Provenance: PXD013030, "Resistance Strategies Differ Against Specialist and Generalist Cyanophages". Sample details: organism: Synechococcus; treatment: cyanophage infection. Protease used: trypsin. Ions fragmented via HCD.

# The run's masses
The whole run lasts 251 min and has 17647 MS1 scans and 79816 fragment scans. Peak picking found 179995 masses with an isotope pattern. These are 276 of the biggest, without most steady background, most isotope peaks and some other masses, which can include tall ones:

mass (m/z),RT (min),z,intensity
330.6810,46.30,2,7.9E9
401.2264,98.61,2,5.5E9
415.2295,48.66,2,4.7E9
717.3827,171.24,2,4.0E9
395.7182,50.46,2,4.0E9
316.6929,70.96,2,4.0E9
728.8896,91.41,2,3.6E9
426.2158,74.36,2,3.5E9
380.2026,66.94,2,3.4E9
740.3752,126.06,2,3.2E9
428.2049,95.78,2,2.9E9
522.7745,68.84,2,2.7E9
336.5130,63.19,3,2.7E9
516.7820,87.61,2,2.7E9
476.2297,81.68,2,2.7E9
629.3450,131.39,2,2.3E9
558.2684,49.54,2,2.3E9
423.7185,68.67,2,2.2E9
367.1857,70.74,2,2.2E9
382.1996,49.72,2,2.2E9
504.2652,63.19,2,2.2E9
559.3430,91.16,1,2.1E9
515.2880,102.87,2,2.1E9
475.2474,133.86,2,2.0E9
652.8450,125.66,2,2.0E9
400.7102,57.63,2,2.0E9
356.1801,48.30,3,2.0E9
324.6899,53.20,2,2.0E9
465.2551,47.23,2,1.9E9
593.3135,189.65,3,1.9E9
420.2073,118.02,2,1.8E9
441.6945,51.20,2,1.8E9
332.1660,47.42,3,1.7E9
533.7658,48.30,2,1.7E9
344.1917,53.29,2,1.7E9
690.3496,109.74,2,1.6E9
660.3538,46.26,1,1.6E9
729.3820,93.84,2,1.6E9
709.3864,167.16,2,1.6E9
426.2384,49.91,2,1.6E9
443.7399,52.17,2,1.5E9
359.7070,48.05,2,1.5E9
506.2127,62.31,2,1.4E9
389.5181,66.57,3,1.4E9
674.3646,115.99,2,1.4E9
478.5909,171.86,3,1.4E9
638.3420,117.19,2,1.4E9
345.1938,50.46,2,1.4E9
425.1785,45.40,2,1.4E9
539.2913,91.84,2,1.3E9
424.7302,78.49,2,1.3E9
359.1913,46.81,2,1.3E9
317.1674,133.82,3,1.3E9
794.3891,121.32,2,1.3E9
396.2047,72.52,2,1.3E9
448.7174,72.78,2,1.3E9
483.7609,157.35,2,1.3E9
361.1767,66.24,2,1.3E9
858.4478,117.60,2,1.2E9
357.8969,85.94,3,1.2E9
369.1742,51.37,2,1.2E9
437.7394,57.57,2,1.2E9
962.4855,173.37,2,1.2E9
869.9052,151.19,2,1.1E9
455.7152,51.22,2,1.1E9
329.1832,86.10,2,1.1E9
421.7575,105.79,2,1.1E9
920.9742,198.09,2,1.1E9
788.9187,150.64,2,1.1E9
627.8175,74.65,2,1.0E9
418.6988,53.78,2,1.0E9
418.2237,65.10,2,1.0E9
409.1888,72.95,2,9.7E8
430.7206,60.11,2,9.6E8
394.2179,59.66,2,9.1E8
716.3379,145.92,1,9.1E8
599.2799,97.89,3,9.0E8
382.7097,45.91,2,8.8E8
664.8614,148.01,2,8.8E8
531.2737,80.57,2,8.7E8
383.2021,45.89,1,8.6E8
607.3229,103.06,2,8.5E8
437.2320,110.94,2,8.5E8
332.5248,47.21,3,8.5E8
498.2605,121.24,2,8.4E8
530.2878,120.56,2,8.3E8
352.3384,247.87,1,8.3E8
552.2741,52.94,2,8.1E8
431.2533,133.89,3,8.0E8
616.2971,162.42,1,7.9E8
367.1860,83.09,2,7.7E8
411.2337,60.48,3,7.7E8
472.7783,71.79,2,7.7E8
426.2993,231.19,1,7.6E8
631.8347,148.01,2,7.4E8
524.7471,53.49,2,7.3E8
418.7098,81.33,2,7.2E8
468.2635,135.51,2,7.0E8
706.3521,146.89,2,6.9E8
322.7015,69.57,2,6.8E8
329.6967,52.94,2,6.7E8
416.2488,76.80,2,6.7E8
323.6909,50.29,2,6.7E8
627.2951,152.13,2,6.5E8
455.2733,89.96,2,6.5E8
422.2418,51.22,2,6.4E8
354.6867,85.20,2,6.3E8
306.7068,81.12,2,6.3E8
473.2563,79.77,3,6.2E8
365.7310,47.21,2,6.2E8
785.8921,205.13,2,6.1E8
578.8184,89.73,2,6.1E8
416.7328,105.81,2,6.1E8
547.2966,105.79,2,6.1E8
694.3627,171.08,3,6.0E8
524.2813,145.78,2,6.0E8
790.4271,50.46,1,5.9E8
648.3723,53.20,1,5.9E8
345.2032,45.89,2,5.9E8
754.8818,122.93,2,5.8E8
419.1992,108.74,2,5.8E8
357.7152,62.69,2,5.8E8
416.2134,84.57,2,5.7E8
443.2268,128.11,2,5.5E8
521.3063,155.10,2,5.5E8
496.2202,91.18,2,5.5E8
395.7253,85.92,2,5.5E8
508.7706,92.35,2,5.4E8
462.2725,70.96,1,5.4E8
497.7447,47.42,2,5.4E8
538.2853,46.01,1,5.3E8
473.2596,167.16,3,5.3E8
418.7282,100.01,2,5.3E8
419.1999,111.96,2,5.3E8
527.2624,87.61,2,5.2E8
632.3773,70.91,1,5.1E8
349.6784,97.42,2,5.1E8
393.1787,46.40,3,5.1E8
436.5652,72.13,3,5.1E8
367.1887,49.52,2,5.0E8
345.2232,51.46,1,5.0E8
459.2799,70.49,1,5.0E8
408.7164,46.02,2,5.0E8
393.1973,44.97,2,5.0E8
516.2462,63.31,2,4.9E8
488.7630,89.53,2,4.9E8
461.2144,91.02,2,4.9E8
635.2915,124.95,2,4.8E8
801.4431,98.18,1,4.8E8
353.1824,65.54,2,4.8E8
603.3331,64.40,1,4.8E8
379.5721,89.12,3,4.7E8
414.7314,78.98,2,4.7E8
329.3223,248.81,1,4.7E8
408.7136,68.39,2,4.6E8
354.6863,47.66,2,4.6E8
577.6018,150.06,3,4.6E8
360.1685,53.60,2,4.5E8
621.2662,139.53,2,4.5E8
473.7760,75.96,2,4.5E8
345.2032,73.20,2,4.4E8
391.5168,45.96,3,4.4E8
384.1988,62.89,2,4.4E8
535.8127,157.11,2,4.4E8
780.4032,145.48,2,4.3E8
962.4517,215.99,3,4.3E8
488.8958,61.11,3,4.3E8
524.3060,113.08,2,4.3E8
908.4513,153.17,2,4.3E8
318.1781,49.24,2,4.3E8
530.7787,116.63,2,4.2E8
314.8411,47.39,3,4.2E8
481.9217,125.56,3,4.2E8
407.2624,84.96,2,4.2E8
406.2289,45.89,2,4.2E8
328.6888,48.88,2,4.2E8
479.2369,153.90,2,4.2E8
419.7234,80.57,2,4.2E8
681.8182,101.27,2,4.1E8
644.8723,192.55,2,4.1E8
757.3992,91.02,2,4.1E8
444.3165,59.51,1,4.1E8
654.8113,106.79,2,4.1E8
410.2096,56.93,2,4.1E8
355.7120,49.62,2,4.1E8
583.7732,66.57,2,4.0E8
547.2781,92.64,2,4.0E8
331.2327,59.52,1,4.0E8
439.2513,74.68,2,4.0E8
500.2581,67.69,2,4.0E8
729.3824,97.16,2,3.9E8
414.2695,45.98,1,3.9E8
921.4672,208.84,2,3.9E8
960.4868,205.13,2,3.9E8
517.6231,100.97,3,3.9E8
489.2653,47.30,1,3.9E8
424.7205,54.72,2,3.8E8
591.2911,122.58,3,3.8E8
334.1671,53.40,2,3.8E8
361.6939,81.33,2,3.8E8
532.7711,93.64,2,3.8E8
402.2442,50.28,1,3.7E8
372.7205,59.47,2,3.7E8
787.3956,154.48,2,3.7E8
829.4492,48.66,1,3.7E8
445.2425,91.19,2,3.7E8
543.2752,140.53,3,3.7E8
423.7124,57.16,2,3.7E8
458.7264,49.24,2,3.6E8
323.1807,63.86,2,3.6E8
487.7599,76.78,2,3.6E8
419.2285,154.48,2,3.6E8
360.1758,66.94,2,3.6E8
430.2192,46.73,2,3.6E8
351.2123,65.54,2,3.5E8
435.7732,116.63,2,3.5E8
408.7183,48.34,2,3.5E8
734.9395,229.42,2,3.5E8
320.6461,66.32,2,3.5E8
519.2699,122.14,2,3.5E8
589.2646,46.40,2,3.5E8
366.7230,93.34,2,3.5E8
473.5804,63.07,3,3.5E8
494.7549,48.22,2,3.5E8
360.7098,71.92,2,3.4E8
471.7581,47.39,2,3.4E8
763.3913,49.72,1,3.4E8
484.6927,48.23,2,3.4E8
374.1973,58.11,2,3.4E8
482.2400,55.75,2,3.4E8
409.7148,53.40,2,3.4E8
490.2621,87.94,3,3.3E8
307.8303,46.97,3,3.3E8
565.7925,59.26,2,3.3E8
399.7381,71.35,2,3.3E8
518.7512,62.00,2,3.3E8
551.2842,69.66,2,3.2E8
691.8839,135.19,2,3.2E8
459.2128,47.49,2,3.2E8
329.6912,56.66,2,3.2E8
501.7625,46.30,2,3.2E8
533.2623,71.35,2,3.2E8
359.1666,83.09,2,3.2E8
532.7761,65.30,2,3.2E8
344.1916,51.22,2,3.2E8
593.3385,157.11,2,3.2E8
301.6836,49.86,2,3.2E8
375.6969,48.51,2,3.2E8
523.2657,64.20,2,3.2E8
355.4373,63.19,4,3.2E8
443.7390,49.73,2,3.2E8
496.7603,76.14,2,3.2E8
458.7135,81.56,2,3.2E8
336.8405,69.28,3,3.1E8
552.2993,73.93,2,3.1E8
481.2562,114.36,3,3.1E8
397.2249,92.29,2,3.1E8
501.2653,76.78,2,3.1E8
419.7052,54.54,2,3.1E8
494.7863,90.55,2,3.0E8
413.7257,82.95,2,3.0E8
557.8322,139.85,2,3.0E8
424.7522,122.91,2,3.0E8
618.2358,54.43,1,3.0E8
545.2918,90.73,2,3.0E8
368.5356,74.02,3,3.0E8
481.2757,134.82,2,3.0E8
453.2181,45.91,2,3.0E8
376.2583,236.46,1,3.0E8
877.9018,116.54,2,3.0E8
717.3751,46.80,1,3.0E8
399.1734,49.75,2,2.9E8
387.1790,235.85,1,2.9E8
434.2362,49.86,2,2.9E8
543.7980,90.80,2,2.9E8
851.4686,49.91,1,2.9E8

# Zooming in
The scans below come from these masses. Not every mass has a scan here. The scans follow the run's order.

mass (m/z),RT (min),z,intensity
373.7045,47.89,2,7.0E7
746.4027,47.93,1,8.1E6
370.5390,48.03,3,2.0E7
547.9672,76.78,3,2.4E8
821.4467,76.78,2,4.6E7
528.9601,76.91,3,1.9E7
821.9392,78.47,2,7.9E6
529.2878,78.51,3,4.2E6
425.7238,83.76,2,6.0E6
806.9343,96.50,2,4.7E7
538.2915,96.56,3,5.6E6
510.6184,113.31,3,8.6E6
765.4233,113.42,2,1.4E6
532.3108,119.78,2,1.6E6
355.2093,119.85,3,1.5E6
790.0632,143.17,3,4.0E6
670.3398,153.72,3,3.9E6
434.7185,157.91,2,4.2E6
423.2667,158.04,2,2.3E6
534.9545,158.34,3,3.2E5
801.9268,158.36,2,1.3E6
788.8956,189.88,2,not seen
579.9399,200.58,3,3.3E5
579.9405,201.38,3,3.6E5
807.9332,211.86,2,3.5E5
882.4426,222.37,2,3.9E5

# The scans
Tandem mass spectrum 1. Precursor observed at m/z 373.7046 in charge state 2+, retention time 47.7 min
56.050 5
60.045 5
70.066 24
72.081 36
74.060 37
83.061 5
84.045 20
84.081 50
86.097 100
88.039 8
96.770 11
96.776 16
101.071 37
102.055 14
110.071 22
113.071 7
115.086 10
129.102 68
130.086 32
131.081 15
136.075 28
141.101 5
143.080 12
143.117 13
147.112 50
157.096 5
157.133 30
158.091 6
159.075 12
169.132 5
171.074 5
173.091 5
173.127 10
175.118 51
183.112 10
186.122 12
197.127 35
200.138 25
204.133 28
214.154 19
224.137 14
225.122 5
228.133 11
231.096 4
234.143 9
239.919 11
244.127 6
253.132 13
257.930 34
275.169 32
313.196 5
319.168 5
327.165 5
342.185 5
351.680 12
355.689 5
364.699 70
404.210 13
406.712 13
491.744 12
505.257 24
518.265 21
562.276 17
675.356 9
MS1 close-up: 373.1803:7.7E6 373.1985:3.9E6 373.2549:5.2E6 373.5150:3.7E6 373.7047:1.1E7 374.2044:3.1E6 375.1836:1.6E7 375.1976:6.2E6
ID: QLTEAGK (98%)
Peak assignments: 74.060 -> imm. T, 84.045 -> imm. E-H2O, 84.081 -> imm. K-NH3, 86.097 -> imm. L/I, 101.071 -> a1, 102.055 -> imm. E, 129.102 -> y1-H2O, 130.086 -> y1-NH3, 147.112 -> y1, 186.122 -> y2-H2O, 204.133 -> y2, 214.154 -> a2, 224.137 -> b2-H2O, 225.122 -> b2-NH3, 244.127 -> y5-H2O^2+, 253.132 -> y5^2+, 275.169 -> y3, 364.699 -> p-H2O^2+, 404.210 -> y4, 505.257 -> y5

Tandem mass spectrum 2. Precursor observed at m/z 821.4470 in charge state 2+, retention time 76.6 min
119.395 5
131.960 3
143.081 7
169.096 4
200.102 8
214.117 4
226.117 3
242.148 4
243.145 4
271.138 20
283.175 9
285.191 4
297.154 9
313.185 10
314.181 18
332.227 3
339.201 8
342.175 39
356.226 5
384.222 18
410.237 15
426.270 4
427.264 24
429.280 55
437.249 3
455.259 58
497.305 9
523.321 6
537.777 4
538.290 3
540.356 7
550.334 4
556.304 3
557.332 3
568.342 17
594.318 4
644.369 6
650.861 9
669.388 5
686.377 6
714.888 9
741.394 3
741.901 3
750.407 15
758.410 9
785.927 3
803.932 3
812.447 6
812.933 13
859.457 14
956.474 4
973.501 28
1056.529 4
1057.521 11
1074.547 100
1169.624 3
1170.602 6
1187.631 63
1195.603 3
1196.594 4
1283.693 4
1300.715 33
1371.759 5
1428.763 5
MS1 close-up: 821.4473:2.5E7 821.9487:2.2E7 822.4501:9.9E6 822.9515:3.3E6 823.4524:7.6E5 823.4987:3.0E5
ID: AAAGALITNTNSQPK[Carbamidomethyl]K (70%)
Peak assignments: 143.081 -> b2, 200.102 -> internal AAG, 214.117 -> b3, 226.117 -> internal QP, 242.148 -> internal GAL, 243.145 -> a4, 271.138 -> b4, 283.175 -> internal PK[Carbamidomethyl], 313.185 -> internal AGAL, 314.181 -> a5, 332.227 -> y2, 342.175 -> b5, 427.264 -> a6, 429.280 -> y3, 437.249 -> b6-H2O, 455.259 -> b6, 537.777 -> y9^2+, 550.334 -> b7-H2O, 557.332 -> y4, 568.342 -> b7, 594.318 -> y10^2+, 644.369 -> y5, 650.861 -> y11^2+, 669.388 -> b8, 686.377 -> y12^2+, 714.888 -> y13^2+, 741.901 -> y14-NH3^2+, 750.407 -> y14^2+, 758.410 -> y6, 785.927 -> y15^2+, 812.447 -> p-H2O^2+, 812.933 -> p-NH3^2+, 859.457 -> y7, 956.474 -> y8-NH3, 973.501 -> y8, 1056.529 -> y9-H2O, 1057.521 -> y9-NH3, 1074.547 -> y9, 1169.624 -> y10-H2O, 1170.602 -> y10-NH3, 1187.631 -> y10, 1195.603 -> b13-H2O, 1196.594 -> b13-NH3, 1283.693 -> y11-NH3, 1300.715 -> y11, 1371.759 -> y12, 1428.763 -> y13

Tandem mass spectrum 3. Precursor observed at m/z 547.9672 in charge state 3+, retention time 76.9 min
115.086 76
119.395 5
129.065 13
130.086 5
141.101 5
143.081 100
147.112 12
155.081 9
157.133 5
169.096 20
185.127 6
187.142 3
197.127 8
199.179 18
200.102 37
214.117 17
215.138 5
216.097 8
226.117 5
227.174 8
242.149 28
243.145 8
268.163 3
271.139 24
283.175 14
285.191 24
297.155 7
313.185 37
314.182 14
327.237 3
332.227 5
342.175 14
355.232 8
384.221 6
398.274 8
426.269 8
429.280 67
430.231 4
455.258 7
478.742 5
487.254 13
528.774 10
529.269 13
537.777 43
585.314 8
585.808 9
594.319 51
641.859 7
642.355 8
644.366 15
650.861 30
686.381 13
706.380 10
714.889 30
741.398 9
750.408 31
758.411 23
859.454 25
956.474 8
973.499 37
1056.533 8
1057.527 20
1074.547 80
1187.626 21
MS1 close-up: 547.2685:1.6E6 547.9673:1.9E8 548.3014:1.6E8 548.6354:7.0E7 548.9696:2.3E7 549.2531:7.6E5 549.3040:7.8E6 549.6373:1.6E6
ID: AAAGALITNTNSQPK[Carbamidomethyl]K (90%)
Peak assignments: 115.086 -> a2, 129.065 -> internal AG, 130.086 -> y1-NH3, 143.081 -> b2, 147.112 -> y1, 157.133 -> internal AL-CO, 185.127 -> internal AL, 187.142 -> internal IT-CO, 197.127 -> internal IT-H2O, 199.179 -> internal LI-CO, 200.102 -> internal AAG, 214.117 -> b3, 215.138 -> internal IT, 216.097 -> internal TN, 226.117 -> internal QP, 227.174 -> internal LI, 242.149 -> internal GAL, 243.145 -> a4, 271.139 -> b4, 283.175 -> internal PK[Carbamidomethyl], 313.185 -> internal AGAL, 314.182 -> a5, 332.227 -> y2, 342.175 -> b5, 355.232 -> internal GALI, 429.280 -> y3, 430.231 -> y7^2+, 455.258 -> b6, 478.742 -> y8-NH3^2+, 487.254 -> y8^2+, 528.774 -> y9-H2O^2+, 529.269 -> y9-NH3^2+, 537.777 -> y9^2+, 585.314 -> y10-H2O^2+, 585.808 -> y10-NH3^2+, 594.319 -> y10^2+, 641.859 -> y11-H2O^2+, 642.355 -> y11-H2O^2+ iso1, 644.366 -> y5, 650.861 -> y11^2+, 686.381 -> y12^2+, 706.380 -> y13-NH3^2+, 714.889 -> y13^2+, 750.408 -> y14^2+, 758.411 -> y6, 859.454 -> y7, 956.474 -> y8-NH3, 973.499 -> y8, 1056.533 -> y9-H2O, 1057.527 -> y9-NH3, 1074.547 -> y9, 1187.626 -> y10

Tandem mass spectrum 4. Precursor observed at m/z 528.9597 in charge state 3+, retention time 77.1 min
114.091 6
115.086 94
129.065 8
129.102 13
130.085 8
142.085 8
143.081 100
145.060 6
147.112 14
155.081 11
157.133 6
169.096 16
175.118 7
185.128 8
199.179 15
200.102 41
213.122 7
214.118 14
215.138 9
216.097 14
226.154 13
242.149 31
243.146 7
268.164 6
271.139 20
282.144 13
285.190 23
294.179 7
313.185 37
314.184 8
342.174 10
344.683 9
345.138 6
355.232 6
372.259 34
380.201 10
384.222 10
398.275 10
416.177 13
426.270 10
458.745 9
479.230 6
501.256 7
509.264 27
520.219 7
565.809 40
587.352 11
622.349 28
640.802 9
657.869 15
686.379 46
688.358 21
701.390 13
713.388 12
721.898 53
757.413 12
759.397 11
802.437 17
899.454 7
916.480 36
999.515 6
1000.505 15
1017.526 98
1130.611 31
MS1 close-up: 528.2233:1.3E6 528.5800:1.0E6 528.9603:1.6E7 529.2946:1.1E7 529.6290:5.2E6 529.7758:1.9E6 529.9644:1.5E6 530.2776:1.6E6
Relative to scan 3, the neutral mass is about 57.02 Da lighter. Recurring here: scan 3's b2, b3, b4, b5 and y1. Shifted by that mass: scan 3's y3 to 372.259, y5 to 587.352, y6 to 701.390, y7 to 802.437, y8 to 916.480.
ID: AAAGALITNTNSQPKK (99%)
Peak assignments: 115.086 -> a2, 129.065 -> internal AG, 129.102 -> y1-H2O, 130.085 -> y1-NH3, 143.081 -> b2, 147.112 -> y1, 157.133 -> internal AL-CO, 185.128 -> internal AL, 200.102 -> internal AAG, 214.118 -> b3, 215.138 -> internal IT, 216.097 -> internal TN, 226.154 -> internal PK, 242.149 -> y4-NH3^2+, 243.146 -> a4, 271.139 -> b4, 294.179 -> y5^2+, 313.185 -> internal AGAL, 342.174 -> b5, 355.232 -> y3-NH3, 372.259 -> y3, 458.745 -> y8^2+, 509.264 -> y9^2+, 565.809 -> y10^2+, 587.352 -> y5, 622.349 -> y11^2+, 657.869 -> y12^2+, 686.379 -> y13^2+, 701.390 -> y6, 713.388 -> y14-NH3^2+, 721.898 -> y14^2+, 757.413 -> y15^2+, 802.437 -> y7, 899.454 -> y8-NH3, 916.480 -> y8, 999.515 -> y9-H2O, 1000.505 -> y9-NH3, 1017.526 -> y9, 1130.611 -> y10

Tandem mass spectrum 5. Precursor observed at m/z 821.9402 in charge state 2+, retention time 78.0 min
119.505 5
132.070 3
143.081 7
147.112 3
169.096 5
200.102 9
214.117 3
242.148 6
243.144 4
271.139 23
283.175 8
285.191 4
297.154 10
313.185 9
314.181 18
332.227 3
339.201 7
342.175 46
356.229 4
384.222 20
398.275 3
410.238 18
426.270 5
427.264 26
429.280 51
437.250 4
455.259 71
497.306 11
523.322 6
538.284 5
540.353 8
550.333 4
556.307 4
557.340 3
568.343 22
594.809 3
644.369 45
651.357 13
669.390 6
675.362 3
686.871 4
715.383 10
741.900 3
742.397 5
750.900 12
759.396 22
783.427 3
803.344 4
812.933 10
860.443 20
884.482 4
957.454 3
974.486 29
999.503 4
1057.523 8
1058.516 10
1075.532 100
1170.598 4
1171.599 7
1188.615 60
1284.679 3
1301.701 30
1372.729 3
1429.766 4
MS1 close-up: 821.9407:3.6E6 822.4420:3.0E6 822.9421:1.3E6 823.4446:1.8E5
Against scan 3, the neutral mass is about 0.99 Da heavier. Shared peaks include that scan's b2, b3, b4, b5, b6 and y1. Moved by the same mass: that scan's y6 to 759.396, y7 to 860.443, y8 to 974.486, y9 to 1075.532, y10 to 1188.615.
ID: AAAGALITNTNSQPK[Carboxymethyl]K (70%)
Peak assignments: 143.081 -> b2, 147.112 -> y1, 200.102 -> internal AAG, 214.117 -> b3, 242.148 -> internal GAL, 243.144 -> a4, 271.139 -> b4, 313.185 -> internal AGAL, 314.181 -> a5, 342.175 -> b5, 427.264 -> a6, 437.250 -> b6-H2O, 455.259 -> b6, 550.333 -> b7-H2O, 568.343 -> b7, 594.809 -> y10^2+, 651.357 -> y11^2+, 669.390 -> b8, 686.871 -> y12^2+, 715.383 -> y13^2+, 741.900 -> y14-H2O^2+, 742.397 -> y14-H2O^2+ iso1, 750.900 -> y14^2+, 759.396 -> y6, 783.427 -> b9, 812.933 -> p-H2O^2+, 860.443 -> y7, 884.482 -> b10, 957.454 -> y8-NH3, 974.486 -> y8, 1057.523 -> y9-H2O, 1075.532 -> y9, 1170.598 -> y10-H2O, 1171.599 -> y10-NH3, 1188.615 -> y10, 1284.679 -> y11-NH3, 1301.701 -> y11, 1372.729 -> y12, 1429.766 -> y13

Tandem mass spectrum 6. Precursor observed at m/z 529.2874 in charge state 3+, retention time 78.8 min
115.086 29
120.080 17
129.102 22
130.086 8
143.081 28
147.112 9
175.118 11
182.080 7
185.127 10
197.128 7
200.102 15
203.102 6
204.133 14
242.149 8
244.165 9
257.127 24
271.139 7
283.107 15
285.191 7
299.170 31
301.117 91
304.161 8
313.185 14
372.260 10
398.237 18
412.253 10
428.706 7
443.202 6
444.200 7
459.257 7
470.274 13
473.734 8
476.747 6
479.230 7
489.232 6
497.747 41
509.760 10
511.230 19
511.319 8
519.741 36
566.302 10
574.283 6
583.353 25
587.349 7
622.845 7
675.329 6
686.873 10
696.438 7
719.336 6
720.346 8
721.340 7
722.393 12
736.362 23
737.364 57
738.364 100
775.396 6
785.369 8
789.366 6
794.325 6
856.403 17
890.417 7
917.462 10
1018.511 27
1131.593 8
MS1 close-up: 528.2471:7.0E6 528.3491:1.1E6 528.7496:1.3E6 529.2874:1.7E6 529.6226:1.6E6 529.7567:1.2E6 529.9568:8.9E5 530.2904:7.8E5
ID: AAAGALITNTN[Deamidated]SQPKK (50%); alternatively AAAGALITN[Deamidated]TNSQPKK (50%)
Peak assignments (first sequence): 115.086 -> a2, 129.102 -> y1-H2O, 130.086 -> y1-NH3, 143.081 -> b2, 147.112 -> y1, 200.102 -> internal AAG, 242.149 -> y4-NH3^2+, 271.139 -> b4, 313.185 -> internal AGAL, 372.260 -> y3, 509.760 -> y9^2+, 566.302 -> y10^2+, 587.349 -> y5, 622.845 -> y11^2+, 686.873 -> y13^2+, 722.393 -> y14^2+, 917.462 -> y8, 1018.511 -> y9, 1131.593 -> y10

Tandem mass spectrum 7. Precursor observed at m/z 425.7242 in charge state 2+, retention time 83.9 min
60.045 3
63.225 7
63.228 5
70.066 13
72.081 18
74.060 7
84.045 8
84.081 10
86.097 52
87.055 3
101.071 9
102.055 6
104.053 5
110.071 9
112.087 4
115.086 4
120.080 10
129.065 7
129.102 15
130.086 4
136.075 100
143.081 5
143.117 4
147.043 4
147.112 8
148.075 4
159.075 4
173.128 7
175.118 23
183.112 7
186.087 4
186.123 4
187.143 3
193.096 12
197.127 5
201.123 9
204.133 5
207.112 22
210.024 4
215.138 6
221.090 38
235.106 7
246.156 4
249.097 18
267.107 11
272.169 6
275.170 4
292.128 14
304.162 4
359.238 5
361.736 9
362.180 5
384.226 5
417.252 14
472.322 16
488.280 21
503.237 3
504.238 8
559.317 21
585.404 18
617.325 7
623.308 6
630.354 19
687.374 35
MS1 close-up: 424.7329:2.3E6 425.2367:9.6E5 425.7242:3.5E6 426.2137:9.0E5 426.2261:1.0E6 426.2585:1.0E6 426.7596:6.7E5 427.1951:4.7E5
ID: YGAAALER (99%)
Peak assignments: 84.045 -> imm. E-H2O, 86.097 -> imm. L/I, 101.071 -> internal GA-CO, 102.055 -> imm. E, 112.087 -> imm. R-NH3, 115.086 -> internal AA-CO, 129.065 -> internal GA, 136.075 -> imm. Y, 143.081 -> internal AA, 175.118 -> y1, 193.096 -> a2, 221.090 -> b2, 292.128 -> b3, 304.162 -> y2, 488.280 -> y4, 559.317 -> y5, 630.354 -> y6, 687.374 -> y7

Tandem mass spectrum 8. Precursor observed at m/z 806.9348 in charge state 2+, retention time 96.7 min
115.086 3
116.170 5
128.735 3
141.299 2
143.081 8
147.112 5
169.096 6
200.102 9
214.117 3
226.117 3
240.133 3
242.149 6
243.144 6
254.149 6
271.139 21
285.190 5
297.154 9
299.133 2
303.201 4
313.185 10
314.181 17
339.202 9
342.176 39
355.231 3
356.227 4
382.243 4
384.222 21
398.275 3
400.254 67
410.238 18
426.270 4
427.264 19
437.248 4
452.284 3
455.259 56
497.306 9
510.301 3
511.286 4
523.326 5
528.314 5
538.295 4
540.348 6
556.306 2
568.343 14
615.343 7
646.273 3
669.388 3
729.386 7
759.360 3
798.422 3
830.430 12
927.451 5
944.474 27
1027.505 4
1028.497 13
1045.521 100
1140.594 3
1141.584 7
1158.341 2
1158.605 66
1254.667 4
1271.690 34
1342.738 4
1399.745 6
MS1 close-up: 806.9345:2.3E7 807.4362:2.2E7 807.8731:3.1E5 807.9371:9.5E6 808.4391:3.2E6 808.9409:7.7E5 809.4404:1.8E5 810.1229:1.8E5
Relative to scan 4, this peptide measures about 28.00 Da heavier. Recurring here: scan 4's b2, b3, b4, b5 and y1. Moved by the same mass: scan 4's y3 to 400.254, y5 to 615.343, y6 to 729.386, y7 to 830.430, y8 to 944.474.
ID: AAAGALITNTNSQPK[Formyl]K (90%)
Peak assignments: 115.086 -> a2, 143.081 -> b2, 147.112 -> y1, 200.102 -> internal AAG, 214.117 -> b3, 226.117 -> internal QP, 242.149 -> internal GAL, 243.144 -> a4, 254.149 -> internal PK[Formyl], 271.139 -> b4, 285.190 -> y2-H2O, 303.201 -> y2, 313.185 -> internal AGAL, 314.181 -> a5, 342.176 -> b5, 355.231 -> internal GALI, 382.243 -> y3-H2O, 400.254 -> y3, 427.264 -> a6, 437.248 -> b6-H2O, 455.259 -> b6, 510.301 -> y4-H2O, 511.286 -> y4-NH3, 528.314 -> y4, 540.348 -> a7, 568.343 -> b7, 615.343 -> y5, 669.388 -> b8, 729.386 -> y6, 798.422 -> p-NH3^2+, 830.430 -> y7, 927.451 -> y8-NH3, 944.474 -> y8, 1027.505 -> y9-H2O, 1028.497 -> y9-NH3, 1045.521 -> y9, 1140.594 -> y10-H2O, 1141.584 -> y10-NH3, 1158.605 -> y10, 1254.667 -> y11-NH3, 1271.690 -> y11, 1342.738 -> y12, 1399.745 -> y13

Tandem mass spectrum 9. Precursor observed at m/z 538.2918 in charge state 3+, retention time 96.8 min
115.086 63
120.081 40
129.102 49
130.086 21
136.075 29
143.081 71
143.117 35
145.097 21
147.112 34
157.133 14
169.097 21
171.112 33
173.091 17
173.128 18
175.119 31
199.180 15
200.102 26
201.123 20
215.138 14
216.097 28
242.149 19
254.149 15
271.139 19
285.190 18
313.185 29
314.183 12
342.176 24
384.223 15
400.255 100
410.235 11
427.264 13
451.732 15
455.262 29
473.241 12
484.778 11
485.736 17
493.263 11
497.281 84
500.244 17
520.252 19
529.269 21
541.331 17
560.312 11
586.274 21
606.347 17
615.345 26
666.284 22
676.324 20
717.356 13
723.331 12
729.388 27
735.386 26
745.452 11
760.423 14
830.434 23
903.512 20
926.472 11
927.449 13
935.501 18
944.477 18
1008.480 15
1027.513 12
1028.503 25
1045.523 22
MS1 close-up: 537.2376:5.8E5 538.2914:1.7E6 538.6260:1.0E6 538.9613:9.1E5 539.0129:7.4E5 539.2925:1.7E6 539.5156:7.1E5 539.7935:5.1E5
Same neutral mass as scan 8, at another charge and at about the same time. Shared peaks include scan 8's b6, y1, y3, y5, y6, y7, y8 and y9.
ID: AAAGALITNTNSQPK[Formyl]K (90%)
Peak assignments: 115.086 -> a2, 129.102 -> y1-H2O, 130.086 -> y1-NH3, 143.081 -> b2, 147.112 -> y1, 200.102 -> internal AAG, 242.149 -> internal GAL, 271.139 -> b4, 285.190 -> y2-H2O, 313.185 -> internal AGAL, 314.183 -> a5, 342.176 -> b5, 400.255 -> y3, 427.264 -> a6, 455.262 -> b6, 615.345 -> y5, 729.388 -> y6, 830.434 -> y7, 926.472 -> y8-H2O, 927.449 -> y8-NH3, 944.477 -> y8, 1027.513 -> y9-H2O, 1028.503 -> y9-NH3, 1045.523 -> y9

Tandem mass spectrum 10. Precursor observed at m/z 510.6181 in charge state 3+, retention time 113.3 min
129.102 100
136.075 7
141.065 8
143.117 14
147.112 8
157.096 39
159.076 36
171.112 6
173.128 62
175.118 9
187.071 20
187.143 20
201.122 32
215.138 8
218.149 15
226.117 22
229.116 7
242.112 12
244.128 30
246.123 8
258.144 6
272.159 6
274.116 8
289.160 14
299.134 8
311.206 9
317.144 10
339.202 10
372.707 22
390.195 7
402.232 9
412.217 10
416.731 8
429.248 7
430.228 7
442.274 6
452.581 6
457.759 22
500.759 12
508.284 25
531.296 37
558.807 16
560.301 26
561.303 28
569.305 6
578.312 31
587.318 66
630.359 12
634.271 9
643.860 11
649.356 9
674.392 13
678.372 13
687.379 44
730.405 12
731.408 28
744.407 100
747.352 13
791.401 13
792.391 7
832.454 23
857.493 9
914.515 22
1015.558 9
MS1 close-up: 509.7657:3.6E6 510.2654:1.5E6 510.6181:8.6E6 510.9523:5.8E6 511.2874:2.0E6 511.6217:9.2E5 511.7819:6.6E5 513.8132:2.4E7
ID: GVSLGTTGIGGVGK[Carbamidomethyl]GGR (75%)
Peak assignments: 129.102 -> a2, 141.065 -> internal GT-H2O, 143.117 -> internal LG-CO, 157.096 -> b2, 159.076 -> internal GT, 171.112 -> internal LG, 173.128 -> internal SL-CO, 175.118 -> y1, 201.122 -> internal SL, 226.117 -> b3-H2O, 244.128 -> b3, 258.144 -> internal SLG, 272.159 -> internal LGT, 289.160 -> y3, 317.144 -> internal GTTG, 339.202 -> b4-H2O, 372.707 -> y8^2+, 429.248 -> y9^2+, 457.759 -> y10^2+, 508.284 -> y11^2+, 531.296 -> y5, 558.807 -> y12^2+, 578.312 -> y13-H2O^2+, 587.318 -> y13^2+, 630.359 -> y6, 643.860 -> y14^2+, 744.407 -> y8, 857.493 -> y9, 914.515 -> y10, 1015.558 -> y11

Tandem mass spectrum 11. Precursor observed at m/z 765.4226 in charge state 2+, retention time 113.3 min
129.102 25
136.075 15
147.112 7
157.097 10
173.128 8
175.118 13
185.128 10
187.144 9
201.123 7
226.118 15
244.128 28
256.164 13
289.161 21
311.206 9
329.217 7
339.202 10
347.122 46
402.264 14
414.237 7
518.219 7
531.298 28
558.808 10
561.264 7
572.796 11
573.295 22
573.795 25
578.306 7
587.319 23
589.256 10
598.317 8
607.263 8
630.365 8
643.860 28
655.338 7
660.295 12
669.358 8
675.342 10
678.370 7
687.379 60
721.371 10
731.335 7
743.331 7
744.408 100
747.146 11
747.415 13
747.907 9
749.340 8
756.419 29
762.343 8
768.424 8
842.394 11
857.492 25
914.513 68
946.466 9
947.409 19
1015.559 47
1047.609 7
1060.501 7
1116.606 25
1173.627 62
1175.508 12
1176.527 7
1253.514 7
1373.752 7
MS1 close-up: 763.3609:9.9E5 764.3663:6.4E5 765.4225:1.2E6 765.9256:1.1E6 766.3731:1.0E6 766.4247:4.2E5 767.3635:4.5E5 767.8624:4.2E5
ID: GVSLGTTGIGGVGK[Carbamidomethyl]GGR (70%)
Peak assignments: 129.102 -> a2, 157.097 -> b2, 173.128 -> internal SL-CO, 175.118 -> y1, 201.123 -> internal SL, 226.118 -> b3-H2O, 244.128 -> b3, 289.161 -> y3, 339.202 -> b4-H2O, 414.237 -> b5, 531.298 -> y5, 558.808 -> y12^2+, 587.319 -> y13^2+, 598.317 -> b7-H2O, 630.365 -> y6, 643.860 -> y14^2+, 655.338 -> b8-H2O, 669.358 -> b16-H2O^2+, 678.370 -> b16^2+, 744.408 -> y8, 756.419 -> p-H2O^2+, 768.424 -> b9-H2O, 857.492 -> y9, 914.513 -> y10, 1015.559 -> y11, 1116.606 -> y12, 1173.627 -> y13, 1373.752 -> y15

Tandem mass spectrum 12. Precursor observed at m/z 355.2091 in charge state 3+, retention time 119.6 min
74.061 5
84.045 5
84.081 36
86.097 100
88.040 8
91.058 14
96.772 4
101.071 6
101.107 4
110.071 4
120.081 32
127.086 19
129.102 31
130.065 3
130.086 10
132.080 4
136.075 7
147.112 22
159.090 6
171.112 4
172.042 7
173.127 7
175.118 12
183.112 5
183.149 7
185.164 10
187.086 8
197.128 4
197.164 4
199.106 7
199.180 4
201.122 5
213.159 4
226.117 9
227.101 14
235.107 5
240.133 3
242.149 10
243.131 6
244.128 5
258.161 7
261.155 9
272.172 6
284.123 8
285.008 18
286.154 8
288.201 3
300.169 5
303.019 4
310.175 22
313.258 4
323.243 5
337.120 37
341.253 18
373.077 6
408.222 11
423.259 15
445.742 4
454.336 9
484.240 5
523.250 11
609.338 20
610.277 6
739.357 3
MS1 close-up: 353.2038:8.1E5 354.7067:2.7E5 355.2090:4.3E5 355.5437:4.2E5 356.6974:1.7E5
ID: KLVLSDFNK (99%)
Peak assignments: 74.061 -> y1^2+, 84.081 -> imm. K-NH3, 86.097 -> imm. L/I, 88.040 -> imm. D, 101.107 -> a1, 120.081 -> imm. F, 129.102 -> y1-H2O, 130.086 -> y1-NH3, 147.112 -> y1, 244.128 -> y2-NH3, 261.155 -> y2, 313.258 -> a3, 323.243 -> b3-H2O, 341.253 -> b3, 408.222 -> y3, 454.336 -> b4, 523.250 -> y4, 610.277 -> y5

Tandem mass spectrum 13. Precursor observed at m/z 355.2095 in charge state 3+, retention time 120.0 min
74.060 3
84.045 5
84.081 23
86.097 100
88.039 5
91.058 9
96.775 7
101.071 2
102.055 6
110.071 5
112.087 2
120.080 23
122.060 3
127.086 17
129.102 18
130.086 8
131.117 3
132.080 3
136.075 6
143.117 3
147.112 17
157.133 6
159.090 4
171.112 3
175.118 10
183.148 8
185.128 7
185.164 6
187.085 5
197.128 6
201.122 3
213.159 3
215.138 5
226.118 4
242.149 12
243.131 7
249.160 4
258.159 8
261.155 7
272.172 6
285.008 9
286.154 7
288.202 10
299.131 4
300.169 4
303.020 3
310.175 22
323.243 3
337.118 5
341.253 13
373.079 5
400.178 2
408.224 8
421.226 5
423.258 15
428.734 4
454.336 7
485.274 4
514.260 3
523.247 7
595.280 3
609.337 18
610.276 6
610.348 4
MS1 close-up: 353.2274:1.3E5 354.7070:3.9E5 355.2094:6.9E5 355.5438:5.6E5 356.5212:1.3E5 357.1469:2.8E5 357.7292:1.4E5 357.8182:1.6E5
Same precursor as scan 12 and at about the same time. Recurring here: that scan's b3, b4, y1, y1^2+, y2, y3, y4 and y5.
ID: KLVLSDFNK (99%)
Peak assignments: 74.060 -> y1^2+, 84.081 -> imm. K-NH3, 86.097 -> imm. L/I, 88.039 -> imm. D, 120.080 -> imm. F, 129.102 -> y1-H2O, 130.086 -> y1-NH3, 147.112 -> y1, 261.155 -> y2, 323.243 -> b3-H2O, 341.253 -> b3, 408.224 -> y3, 454.336 -> b4, 523.247 -> y4, 610.276 -> y5

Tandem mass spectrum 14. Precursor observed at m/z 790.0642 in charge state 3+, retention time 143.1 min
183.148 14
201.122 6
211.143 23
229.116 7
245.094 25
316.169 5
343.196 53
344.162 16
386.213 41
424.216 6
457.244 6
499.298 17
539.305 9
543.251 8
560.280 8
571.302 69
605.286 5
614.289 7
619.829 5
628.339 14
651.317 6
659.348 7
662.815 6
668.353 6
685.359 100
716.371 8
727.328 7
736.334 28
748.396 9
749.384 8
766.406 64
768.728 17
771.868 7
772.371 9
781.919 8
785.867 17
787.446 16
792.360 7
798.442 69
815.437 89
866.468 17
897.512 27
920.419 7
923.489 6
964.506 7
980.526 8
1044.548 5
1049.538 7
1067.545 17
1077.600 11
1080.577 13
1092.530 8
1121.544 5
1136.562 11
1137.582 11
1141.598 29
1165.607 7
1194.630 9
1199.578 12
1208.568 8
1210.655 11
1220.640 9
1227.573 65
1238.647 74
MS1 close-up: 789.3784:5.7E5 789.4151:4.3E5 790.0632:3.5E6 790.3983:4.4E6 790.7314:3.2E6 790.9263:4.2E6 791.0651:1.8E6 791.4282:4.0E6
ID: VEGERPVVGGSC[Carbamidomethyl]PM[Oxidation]VIGELPGGR (99%)
Peak assignments: 183.148 -> internal LP-CO, 201.122 -> a2, 211.143 -> internal LP, 229.116 -> b2, 245.094 -> internal PM[Oxidation], 344.162 -> internal PM[Oxidation]V, 386.213 -> y4, 457.244 -> internal PM[Oxidation]VI, 499.298 -> y5, 539.305 -> y11-CH4SO^2+, 571.302 -> y11^2+, 605.286 -> b12-H2O^2+, 614.289 -> b12^2+, 628.339 -> y6, 651.317 -> y12^2+, 662.815 -> b13^2+, 685.359 -> y7, 727.328 -> b14-H2O^2+, 736.334 -> b14^2+, 749.384 -> b7-H2O, 768.728 -> p-CH4SO^3+, 785.867 -> b15^2+, 798.442 -> y8, 866.468 -> b8, 897.512 -> y9, 923.489 -> b9, 1044.548 -> y10, 1049.538 -> b11-H2O, 1067.545 -> b11, 1077.600 -> y11-CH4SO, 1141.598 -> y11, 1199.578 -> a12, 1227.573 -> b12
Likely also present: RLPEGYVPPAGTPLN, charge 2, m/z 790.92; its peaks: 343.196 -> y3, 716.371 -> b6, 766.406 -> y8, 815.437 -> b7, 1080.577 -> b10, 1238.647 -> b12

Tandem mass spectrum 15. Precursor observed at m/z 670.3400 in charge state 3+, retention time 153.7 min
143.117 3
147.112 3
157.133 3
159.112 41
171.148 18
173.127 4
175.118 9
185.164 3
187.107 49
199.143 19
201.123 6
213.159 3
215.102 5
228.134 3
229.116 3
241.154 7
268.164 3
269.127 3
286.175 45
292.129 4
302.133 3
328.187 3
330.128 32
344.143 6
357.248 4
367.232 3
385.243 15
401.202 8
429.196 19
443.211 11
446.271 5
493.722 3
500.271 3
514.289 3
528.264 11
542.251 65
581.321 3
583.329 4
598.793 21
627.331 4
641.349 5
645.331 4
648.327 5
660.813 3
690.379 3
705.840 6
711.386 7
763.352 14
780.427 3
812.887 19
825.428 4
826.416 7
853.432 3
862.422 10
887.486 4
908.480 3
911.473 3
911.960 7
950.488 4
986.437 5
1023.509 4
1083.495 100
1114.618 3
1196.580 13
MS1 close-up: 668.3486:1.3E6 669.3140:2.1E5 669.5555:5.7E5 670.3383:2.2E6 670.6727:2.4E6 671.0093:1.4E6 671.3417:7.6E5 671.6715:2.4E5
ID: SVVVVDDVLPC[Carbamidomethyl]DQHSALR (99%)
Peak assignments: 159.112 -> a2, 171.148 -> internal VV-CO, 175.118 -> y1, 185.164 -> internal VL-CO, 187.107 -> b2, 199.143 -> internal VV, 213.159 -> internal VL, 215.102 -> internal VD, 268.164 -> b3-H2O, 286.175 -> b3, 328.187 -> internal DVL, 330.128 -> internal VDD, 357.248 -> a4, 367.232 -> b4-H2O, 385.243 -> b4, 429.196 -> internal VVDD, 443.211 -> internal DDVL, 446.271 -> y4, 493.722 -> y8^2+, 542.251 -> y9^2+, 581.321 -> b6-H2O, 583.329 -> y5, 598.793 -> y10^2+, 648.327 -> y11^2+, 705.840 -> y12^2+, 711.386 -> y6, 763.352 -> y13^2+, 812.887 -> y14^2+, 826.416 -> y7, 862.422 -> y15^2+, 911.960 -> y16^2+, 986.437 -> y8, 1083.495 -> y9, 1196.580 -> y10

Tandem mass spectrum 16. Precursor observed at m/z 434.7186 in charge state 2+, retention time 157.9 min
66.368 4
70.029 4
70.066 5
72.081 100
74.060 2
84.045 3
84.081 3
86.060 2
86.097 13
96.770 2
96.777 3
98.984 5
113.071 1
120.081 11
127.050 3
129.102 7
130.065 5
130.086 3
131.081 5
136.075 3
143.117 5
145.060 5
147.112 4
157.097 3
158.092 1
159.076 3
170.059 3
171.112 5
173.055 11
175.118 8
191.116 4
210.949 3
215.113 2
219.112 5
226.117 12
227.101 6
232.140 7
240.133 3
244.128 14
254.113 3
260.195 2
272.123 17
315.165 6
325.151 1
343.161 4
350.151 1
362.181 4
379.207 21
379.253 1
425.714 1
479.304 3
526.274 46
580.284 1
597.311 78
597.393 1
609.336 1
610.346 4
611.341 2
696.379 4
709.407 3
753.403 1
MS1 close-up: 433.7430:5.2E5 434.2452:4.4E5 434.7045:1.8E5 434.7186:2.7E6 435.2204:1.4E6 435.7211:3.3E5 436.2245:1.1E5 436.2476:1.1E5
ID: N[Deamidated]GVAFFGR (99%)
Peak assignments: 72.081 -> imm. V, 120.081 -> imm. F, 129.102 -> internal GV-CO, 143.117 -> internal VA-CO, 145.060 -> a2, 157.097 -> internal GV, 158.092 -> y1-NH3, 171.112 -> internal VA, 173.055 -> b2, 175.118 -> y1, 191.116 -> internal AF-CO, 215.113 -> y2-NH3, 219.112 -> internal AF, 232.140 -> y2, 244.128 -> a3, 254.113 -> b3-H2O, 272.123 -> b3, 315.165 -> a4, 325.151 -> b4-H2O, 343.161 -> b4, 362.181 -> y3-NH3, 379.207 -> y3, 425.714 -> p-H2O^2+, 526.274 -> y4, 580.284 -> y5-NH3, 597.311 -> y5, 696.379 -> y6, 753.403 -> y7

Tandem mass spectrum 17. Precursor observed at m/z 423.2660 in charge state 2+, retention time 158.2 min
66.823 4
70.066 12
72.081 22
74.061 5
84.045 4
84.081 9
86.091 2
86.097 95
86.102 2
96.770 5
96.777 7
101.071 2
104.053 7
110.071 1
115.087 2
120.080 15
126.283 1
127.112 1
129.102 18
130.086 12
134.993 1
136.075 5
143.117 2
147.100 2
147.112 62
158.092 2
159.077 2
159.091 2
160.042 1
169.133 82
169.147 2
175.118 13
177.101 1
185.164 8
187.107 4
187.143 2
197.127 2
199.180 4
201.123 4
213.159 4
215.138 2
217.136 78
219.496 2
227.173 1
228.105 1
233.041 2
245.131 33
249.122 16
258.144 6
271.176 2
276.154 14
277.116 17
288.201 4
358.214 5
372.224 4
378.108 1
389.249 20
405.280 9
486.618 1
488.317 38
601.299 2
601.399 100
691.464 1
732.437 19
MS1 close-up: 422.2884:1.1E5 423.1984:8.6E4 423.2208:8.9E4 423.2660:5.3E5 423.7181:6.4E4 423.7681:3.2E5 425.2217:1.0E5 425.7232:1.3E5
ID: LMLVTLR (99%)
Peak assignments: 72.081 -> imm. V, 74.061 -> imm. T, 86.097 -> imm. L/I, 104.053 -> imm. M, 158.092 -> y1-NH3, 175.118 -> y1, 185.164 -> internal LV-CO, 187.143 -> internal TL-CO, 197.127 -> internal TL-H2O, 201.123 -> internal VT, 213.159 -> internal LV, 215.138 -> internal TL, 217.136 -> a2, 245.131 -> b2, 271.176 -> y2-NH3, 288.201 -> y2, 358.214 -> b3, 372.224 -> y3-NH3, 389.249 -> y3, 488.317 -> y4, 601.399 -> y5, 732.437 -> y6

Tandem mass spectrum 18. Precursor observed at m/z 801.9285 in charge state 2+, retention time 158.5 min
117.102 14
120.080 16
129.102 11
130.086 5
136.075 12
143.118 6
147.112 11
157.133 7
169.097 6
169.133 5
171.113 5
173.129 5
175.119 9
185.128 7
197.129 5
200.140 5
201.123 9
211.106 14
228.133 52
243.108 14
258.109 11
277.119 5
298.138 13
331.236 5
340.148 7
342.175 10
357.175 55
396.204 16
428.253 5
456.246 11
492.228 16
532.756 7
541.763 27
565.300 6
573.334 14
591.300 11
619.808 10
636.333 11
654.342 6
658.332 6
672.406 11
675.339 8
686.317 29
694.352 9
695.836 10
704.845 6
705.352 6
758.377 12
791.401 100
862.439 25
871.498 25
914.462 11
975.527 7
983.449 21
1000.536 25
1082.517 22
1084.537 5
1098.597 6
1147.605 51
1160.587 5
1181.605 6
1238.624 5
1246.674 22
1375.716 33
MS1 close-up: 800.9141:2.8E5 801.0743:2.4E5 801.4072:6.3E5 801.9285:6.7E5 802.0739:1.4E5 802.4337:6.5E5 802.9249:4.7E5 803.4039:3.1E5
ID: VQEVFEAQVNQALK (99%)
Peak assignments: 120.080 -> imm. F, 129.102 -> y1-H2O, 130.086 -> y1-NH3, 147.112 -> y1, 200.140 -> a2, 211.106 -> b2-NH3, 228.133 -> b2, 331.236 -> y3, 340.148 -> b3-NH3, 342.175 -> internal QVN, 357.175 -> b3, 456.246 -> b4, 565.300 -> y10-H2O^2+, 573.334 -> y5, 672.406 -> y6, 871.498 -> y8, 1000.536 -> y9, 1147.605 -> y10, 1246.674 -> y11, 1375.716 -> y12

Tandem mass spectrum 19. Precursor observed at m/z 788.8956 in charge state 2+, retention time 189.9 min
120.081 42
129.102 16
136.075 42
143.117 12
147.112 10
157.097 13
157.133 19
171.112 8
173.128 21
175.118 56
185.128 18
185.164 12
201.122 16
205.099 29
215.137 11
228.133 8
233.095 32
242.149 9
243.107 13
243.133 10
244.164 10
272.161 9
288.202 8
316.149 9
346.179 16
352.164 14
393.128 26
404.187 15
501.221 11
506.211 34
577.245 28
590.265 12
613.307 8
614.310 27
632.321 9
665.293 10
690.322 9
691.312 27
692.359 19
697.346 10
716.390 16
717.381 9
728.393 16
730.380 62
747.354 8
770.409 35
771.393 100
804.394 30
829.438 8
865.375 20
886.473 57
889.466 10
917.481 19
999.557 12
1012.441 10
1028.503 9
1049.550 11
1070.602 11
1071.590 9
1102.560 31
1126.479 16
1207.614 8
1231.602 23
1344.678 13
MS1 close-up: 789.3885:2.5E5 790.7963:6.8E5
ID: TMLEGQILTWGGDR (99%)
Peak assignments: 175.118 -> y1, 205.099 -> a2, 233.095 -> b2, 346.179 -> b3, 404.187 -> y4, 590.265 -> y5, 691.312 -> y6, 804.394 -> y7, 886.473 -> b8, 917.481 -> y8, 1028.503 -> y9-NH3, 1102.560 -> y10, 1231.602 -> y11, 1344.678 -> y12

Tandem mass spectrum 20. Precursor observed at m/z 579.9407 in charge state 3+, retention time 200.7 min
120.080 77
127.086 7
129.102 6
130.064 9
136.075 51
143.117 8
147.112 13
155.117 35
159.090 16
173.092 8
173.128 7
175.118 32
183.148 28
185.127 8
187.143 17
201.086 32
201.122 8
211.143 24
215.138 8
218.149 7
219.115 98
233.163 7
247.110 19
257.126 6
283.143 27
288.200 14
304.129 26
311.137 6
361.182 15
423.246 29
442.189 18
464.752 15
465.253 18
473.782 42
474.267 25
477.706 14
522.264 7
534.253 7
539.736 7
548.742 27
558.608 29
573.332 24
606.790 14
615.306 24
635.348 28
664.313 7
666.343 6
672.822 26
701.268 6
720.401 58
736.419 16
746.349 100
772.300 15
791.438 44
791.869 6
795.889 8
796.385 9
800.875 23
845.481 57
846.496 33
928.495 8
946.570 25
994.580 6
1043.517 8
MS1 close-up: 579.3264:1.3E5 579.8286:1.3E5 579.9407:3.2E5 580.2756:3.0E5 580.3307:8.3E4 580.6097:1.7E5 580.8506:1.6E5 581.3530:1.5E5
ID: M[Oxidation]VFDWDHAFVLGER (99%)
Peak assignments: 120.080 -> imm. F, 159.090 -> imm. W, 175.118 -> y1, 219.115 -> a2, 247.110 -> b2, 361.182 -> y3, 464.752 -> y8^2+, 474.267 -> y4, 522.264 -> y9^2+, 558.608 -> p-CH4SO^3+, 573.332 -> y5, 606.790 -> y10-NH3^2+, 615.306 -> y10^2+, 664.313 -> y11-NH3^2+, 672.822 -> y11^2+, 720.401 -> y6, 746.349 -> y12^2+, 791.438 -> y7, 795.889 -> y13^2+, 796.385 -> y13^2+ iso1, 928.495 -> y8, 1043.517 -> y9

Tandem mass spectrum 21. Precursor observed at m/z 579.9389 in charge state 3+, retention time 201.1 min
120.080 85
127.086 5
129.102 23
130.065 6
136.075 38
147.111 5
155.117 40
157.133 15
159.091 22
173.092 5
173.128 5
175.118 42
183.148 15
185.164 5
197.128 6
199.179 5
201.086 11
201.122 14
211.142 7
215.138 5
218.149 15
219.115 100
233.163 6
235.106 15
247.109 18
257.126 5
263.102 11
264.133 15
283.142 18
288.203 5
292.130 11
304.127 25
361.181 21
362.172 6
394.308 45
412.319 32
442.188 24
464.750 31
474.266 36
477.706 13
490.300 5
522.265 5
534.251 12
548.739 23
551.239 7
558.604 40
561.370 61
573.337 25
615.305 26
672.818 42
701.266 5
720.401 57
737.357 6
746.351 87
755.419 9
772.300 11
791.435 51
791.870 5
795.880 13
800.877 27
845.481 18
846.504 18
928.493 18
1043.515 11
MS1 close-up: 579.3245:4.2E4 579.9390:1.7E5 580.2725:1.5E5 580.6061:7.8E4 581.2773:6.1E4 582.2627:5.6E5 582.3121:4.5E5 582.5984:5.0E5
The same precursor as scan 20 and at about the same time. The peaks in common include that scan's y8, y8^2+, y9, y9^2+, y10^2+, y11^2+, y12^2+ and y13^2+.
ID: M[Oxidation]VFDWDHAFVLGER (99%)
Peak assignments: 120.080 -> imm. F, 159.091 -> imm. W, 175.118 -> y1, 219.115 -> a2, 235.106 -> internal FD-CO, 247.109 -> b2, 263.102 -> internal FD, 361.181 -> y3, 464.750 -> y8^2+, 474.266 -> y4, 522.265 -> y9^2+, 558.604 -> p-CH4SO^3+, 573.337 -> y5, 615.305 -> y10^2+, 672.818 -> y11^2+, 720.401 -> y6, 746.351 -> y12^2+, 791.435 -> y7, 795.880 -> y13^2+, 928.493 -> y8, 1043.515 -> y9

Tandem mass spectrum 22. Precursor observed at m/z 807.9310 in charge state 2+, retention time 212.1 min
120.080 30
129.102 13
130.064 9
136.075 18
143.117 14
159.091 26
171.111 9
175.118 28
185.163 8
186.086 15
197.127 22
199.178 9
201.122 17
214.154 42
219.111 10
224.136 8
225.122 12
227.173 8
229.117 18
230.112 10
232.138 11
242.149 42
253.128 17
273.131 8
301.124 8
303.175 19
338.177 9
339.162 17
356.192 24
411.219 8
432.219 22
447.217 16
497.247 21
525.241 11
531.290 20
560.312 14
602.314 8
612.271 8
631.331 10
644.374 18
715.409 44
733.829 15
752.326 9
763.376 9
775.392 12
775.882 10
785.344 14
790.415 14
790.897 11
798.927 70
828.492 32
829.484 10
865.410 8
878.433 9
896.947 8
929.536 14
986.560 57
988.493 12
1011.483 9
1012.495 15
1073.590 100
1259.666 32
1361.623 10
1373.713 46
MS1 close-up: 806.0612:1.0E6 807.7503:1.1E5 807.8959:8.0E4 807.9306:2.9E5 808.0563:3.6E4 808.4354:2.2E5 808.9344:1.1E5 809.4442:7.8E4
ID: QLNWSGTIALVEAGR (99%)
Peak assignments: 159.091 -> imm. W, 175.118 -> y1, 201.122 -> internal VE-CO, 214.154 -> a2, 224.136 -> b2-H2O, 225.122 -> b2-NH3, 229.117 -> internal VE, 232.138 -> y2, 242.149 -> b2, 303.175 -> y3, 338.177 -> b3-H2O, 339.162 -> b3-NH3, 356.192 -> b3, 432.219 -> y4, 525.241 -> b4-NH3, 531.290 -> y5, 612.271 -> b5-NH3, 644.374 -> y6, 715.409 -> y7, 798.927 -> p-H2O^2+, 828.492 -> y8, 929.536 -> y9, 986.560 -> y10, 1073.590 -> y11, 1259.666 -> y12, 1373.713 -> y13

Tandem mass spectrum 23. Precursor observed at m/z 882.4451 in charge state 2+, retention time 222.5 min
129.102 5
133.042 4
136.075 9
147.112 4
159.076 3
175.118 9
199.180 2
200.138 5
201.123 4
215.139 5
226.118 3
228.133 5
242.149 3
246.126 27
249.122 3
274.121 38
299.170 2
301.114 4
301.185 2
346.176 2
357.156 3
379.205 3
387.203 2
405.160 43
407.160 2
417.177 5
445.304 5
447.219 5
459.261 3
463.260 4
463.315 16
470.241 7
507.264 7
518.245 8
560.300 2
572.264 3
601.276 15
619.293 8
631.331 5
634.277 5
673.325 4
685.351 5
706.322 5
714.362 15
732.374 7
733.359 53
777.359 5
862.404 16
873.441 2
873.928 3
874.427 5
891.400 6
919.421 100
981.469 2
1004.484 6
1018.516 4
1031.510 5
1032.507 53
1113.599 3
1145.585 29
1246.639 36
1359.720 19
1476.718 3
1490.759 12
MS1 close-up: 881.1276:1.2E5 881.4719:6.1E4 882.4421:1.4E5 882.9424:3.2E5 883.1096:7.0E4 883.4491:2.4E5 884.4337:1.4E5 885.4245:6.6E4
ID: C[Carbamidomethyl]LMLTLLGEPEQGFR (99%)
Peak assignments: 133.042 -> a1, 175.118 -> y1, 215.139 -> internal LT, 246.126 -> a2, 274.121 -> b2, 346.176 -> internal MLT, 379.205 -> y3, 405.160 -> b3, 459.261 -> internal LMLT, 507.264 -> y4, 518.245 -> b4, 601.276 -> b5-H2O, 619.293 -> b5, 714.362 -> b6-H2O, 732.374 -> b6, 733.359 -> y6, 862.404 -> y7, 873.441 -> p-H2O^2+, 873.928 -> p-NH3^2+, 874.427 -> p-NH3^2+ iso1, 919.421 -> y8, 1032.507 -> y9, 1145.585 -> y10, 1246.639 -> y11, 1359.720 -> y12, 1490.759 -> y13

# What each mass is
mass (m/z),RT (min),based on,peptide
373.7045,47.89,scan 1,QLTEAGK
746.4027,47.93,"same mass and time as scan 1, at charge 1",QLTEAGK
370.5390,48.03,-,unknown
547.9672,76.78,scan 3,AAAGALITNTNSQPK[Carbamidomethyl]K
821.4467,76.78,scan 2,AAAGALITNTNSQPK[Carbamidomethyl]K (uncertain)
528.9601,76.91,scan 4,AAAGALITNTNSQPKK
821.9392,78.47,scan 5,AAAGALITNTNSQPK[Carboxymethyl]K (uncertain)
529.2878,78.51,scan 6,AAAGALITNTN[Deamidated]SQPKK (site uncertain)
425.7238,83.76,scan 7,YGAAALER
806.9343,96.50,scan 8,AAAGALITNTNSQPK[Formyl]K
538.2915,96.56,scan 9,AAAGALITNTNSQPK[Formyl]K
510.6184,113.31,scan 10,GVSLGTTGIGGVGK[Carbamidomethyl]GGR (uncertain)
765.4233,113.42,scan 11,GVSLGTTGIGGVGK[Carbamidomethyl]GGR (uncertain)
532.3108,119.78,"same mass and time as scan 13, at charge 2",KLVLSDFNK
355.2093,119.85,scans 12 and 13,KLVLSDFNK
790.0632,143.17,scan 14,VEGERPVVGGSC[Carbamidomethyl]PM[Oxidation]VIGELPGGR
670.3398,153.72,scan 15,SVVVVDDVLPC[Carbamidomethyl]DQHSALR
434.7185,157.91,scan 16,N[Deamidated]GVAFFGR
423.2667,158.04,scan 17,LMLVTLR
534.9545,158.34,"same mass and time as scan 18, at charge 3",VQEVFEAQVNQALK
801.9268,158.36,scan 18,VQEVFEAQVNQALK
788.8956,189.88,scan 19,TMLEGQILTWGGDR
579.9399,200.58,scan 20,M[Oxidation]VFDWDHAFVLGER
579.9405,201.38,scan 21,M[Oxidation]VFDWDHAFVLGER
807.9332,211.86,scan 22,QLNWSGTIALVEAGR
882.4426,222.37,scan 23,C[Carbamidomethyl]LMLTLLGEPEQGFR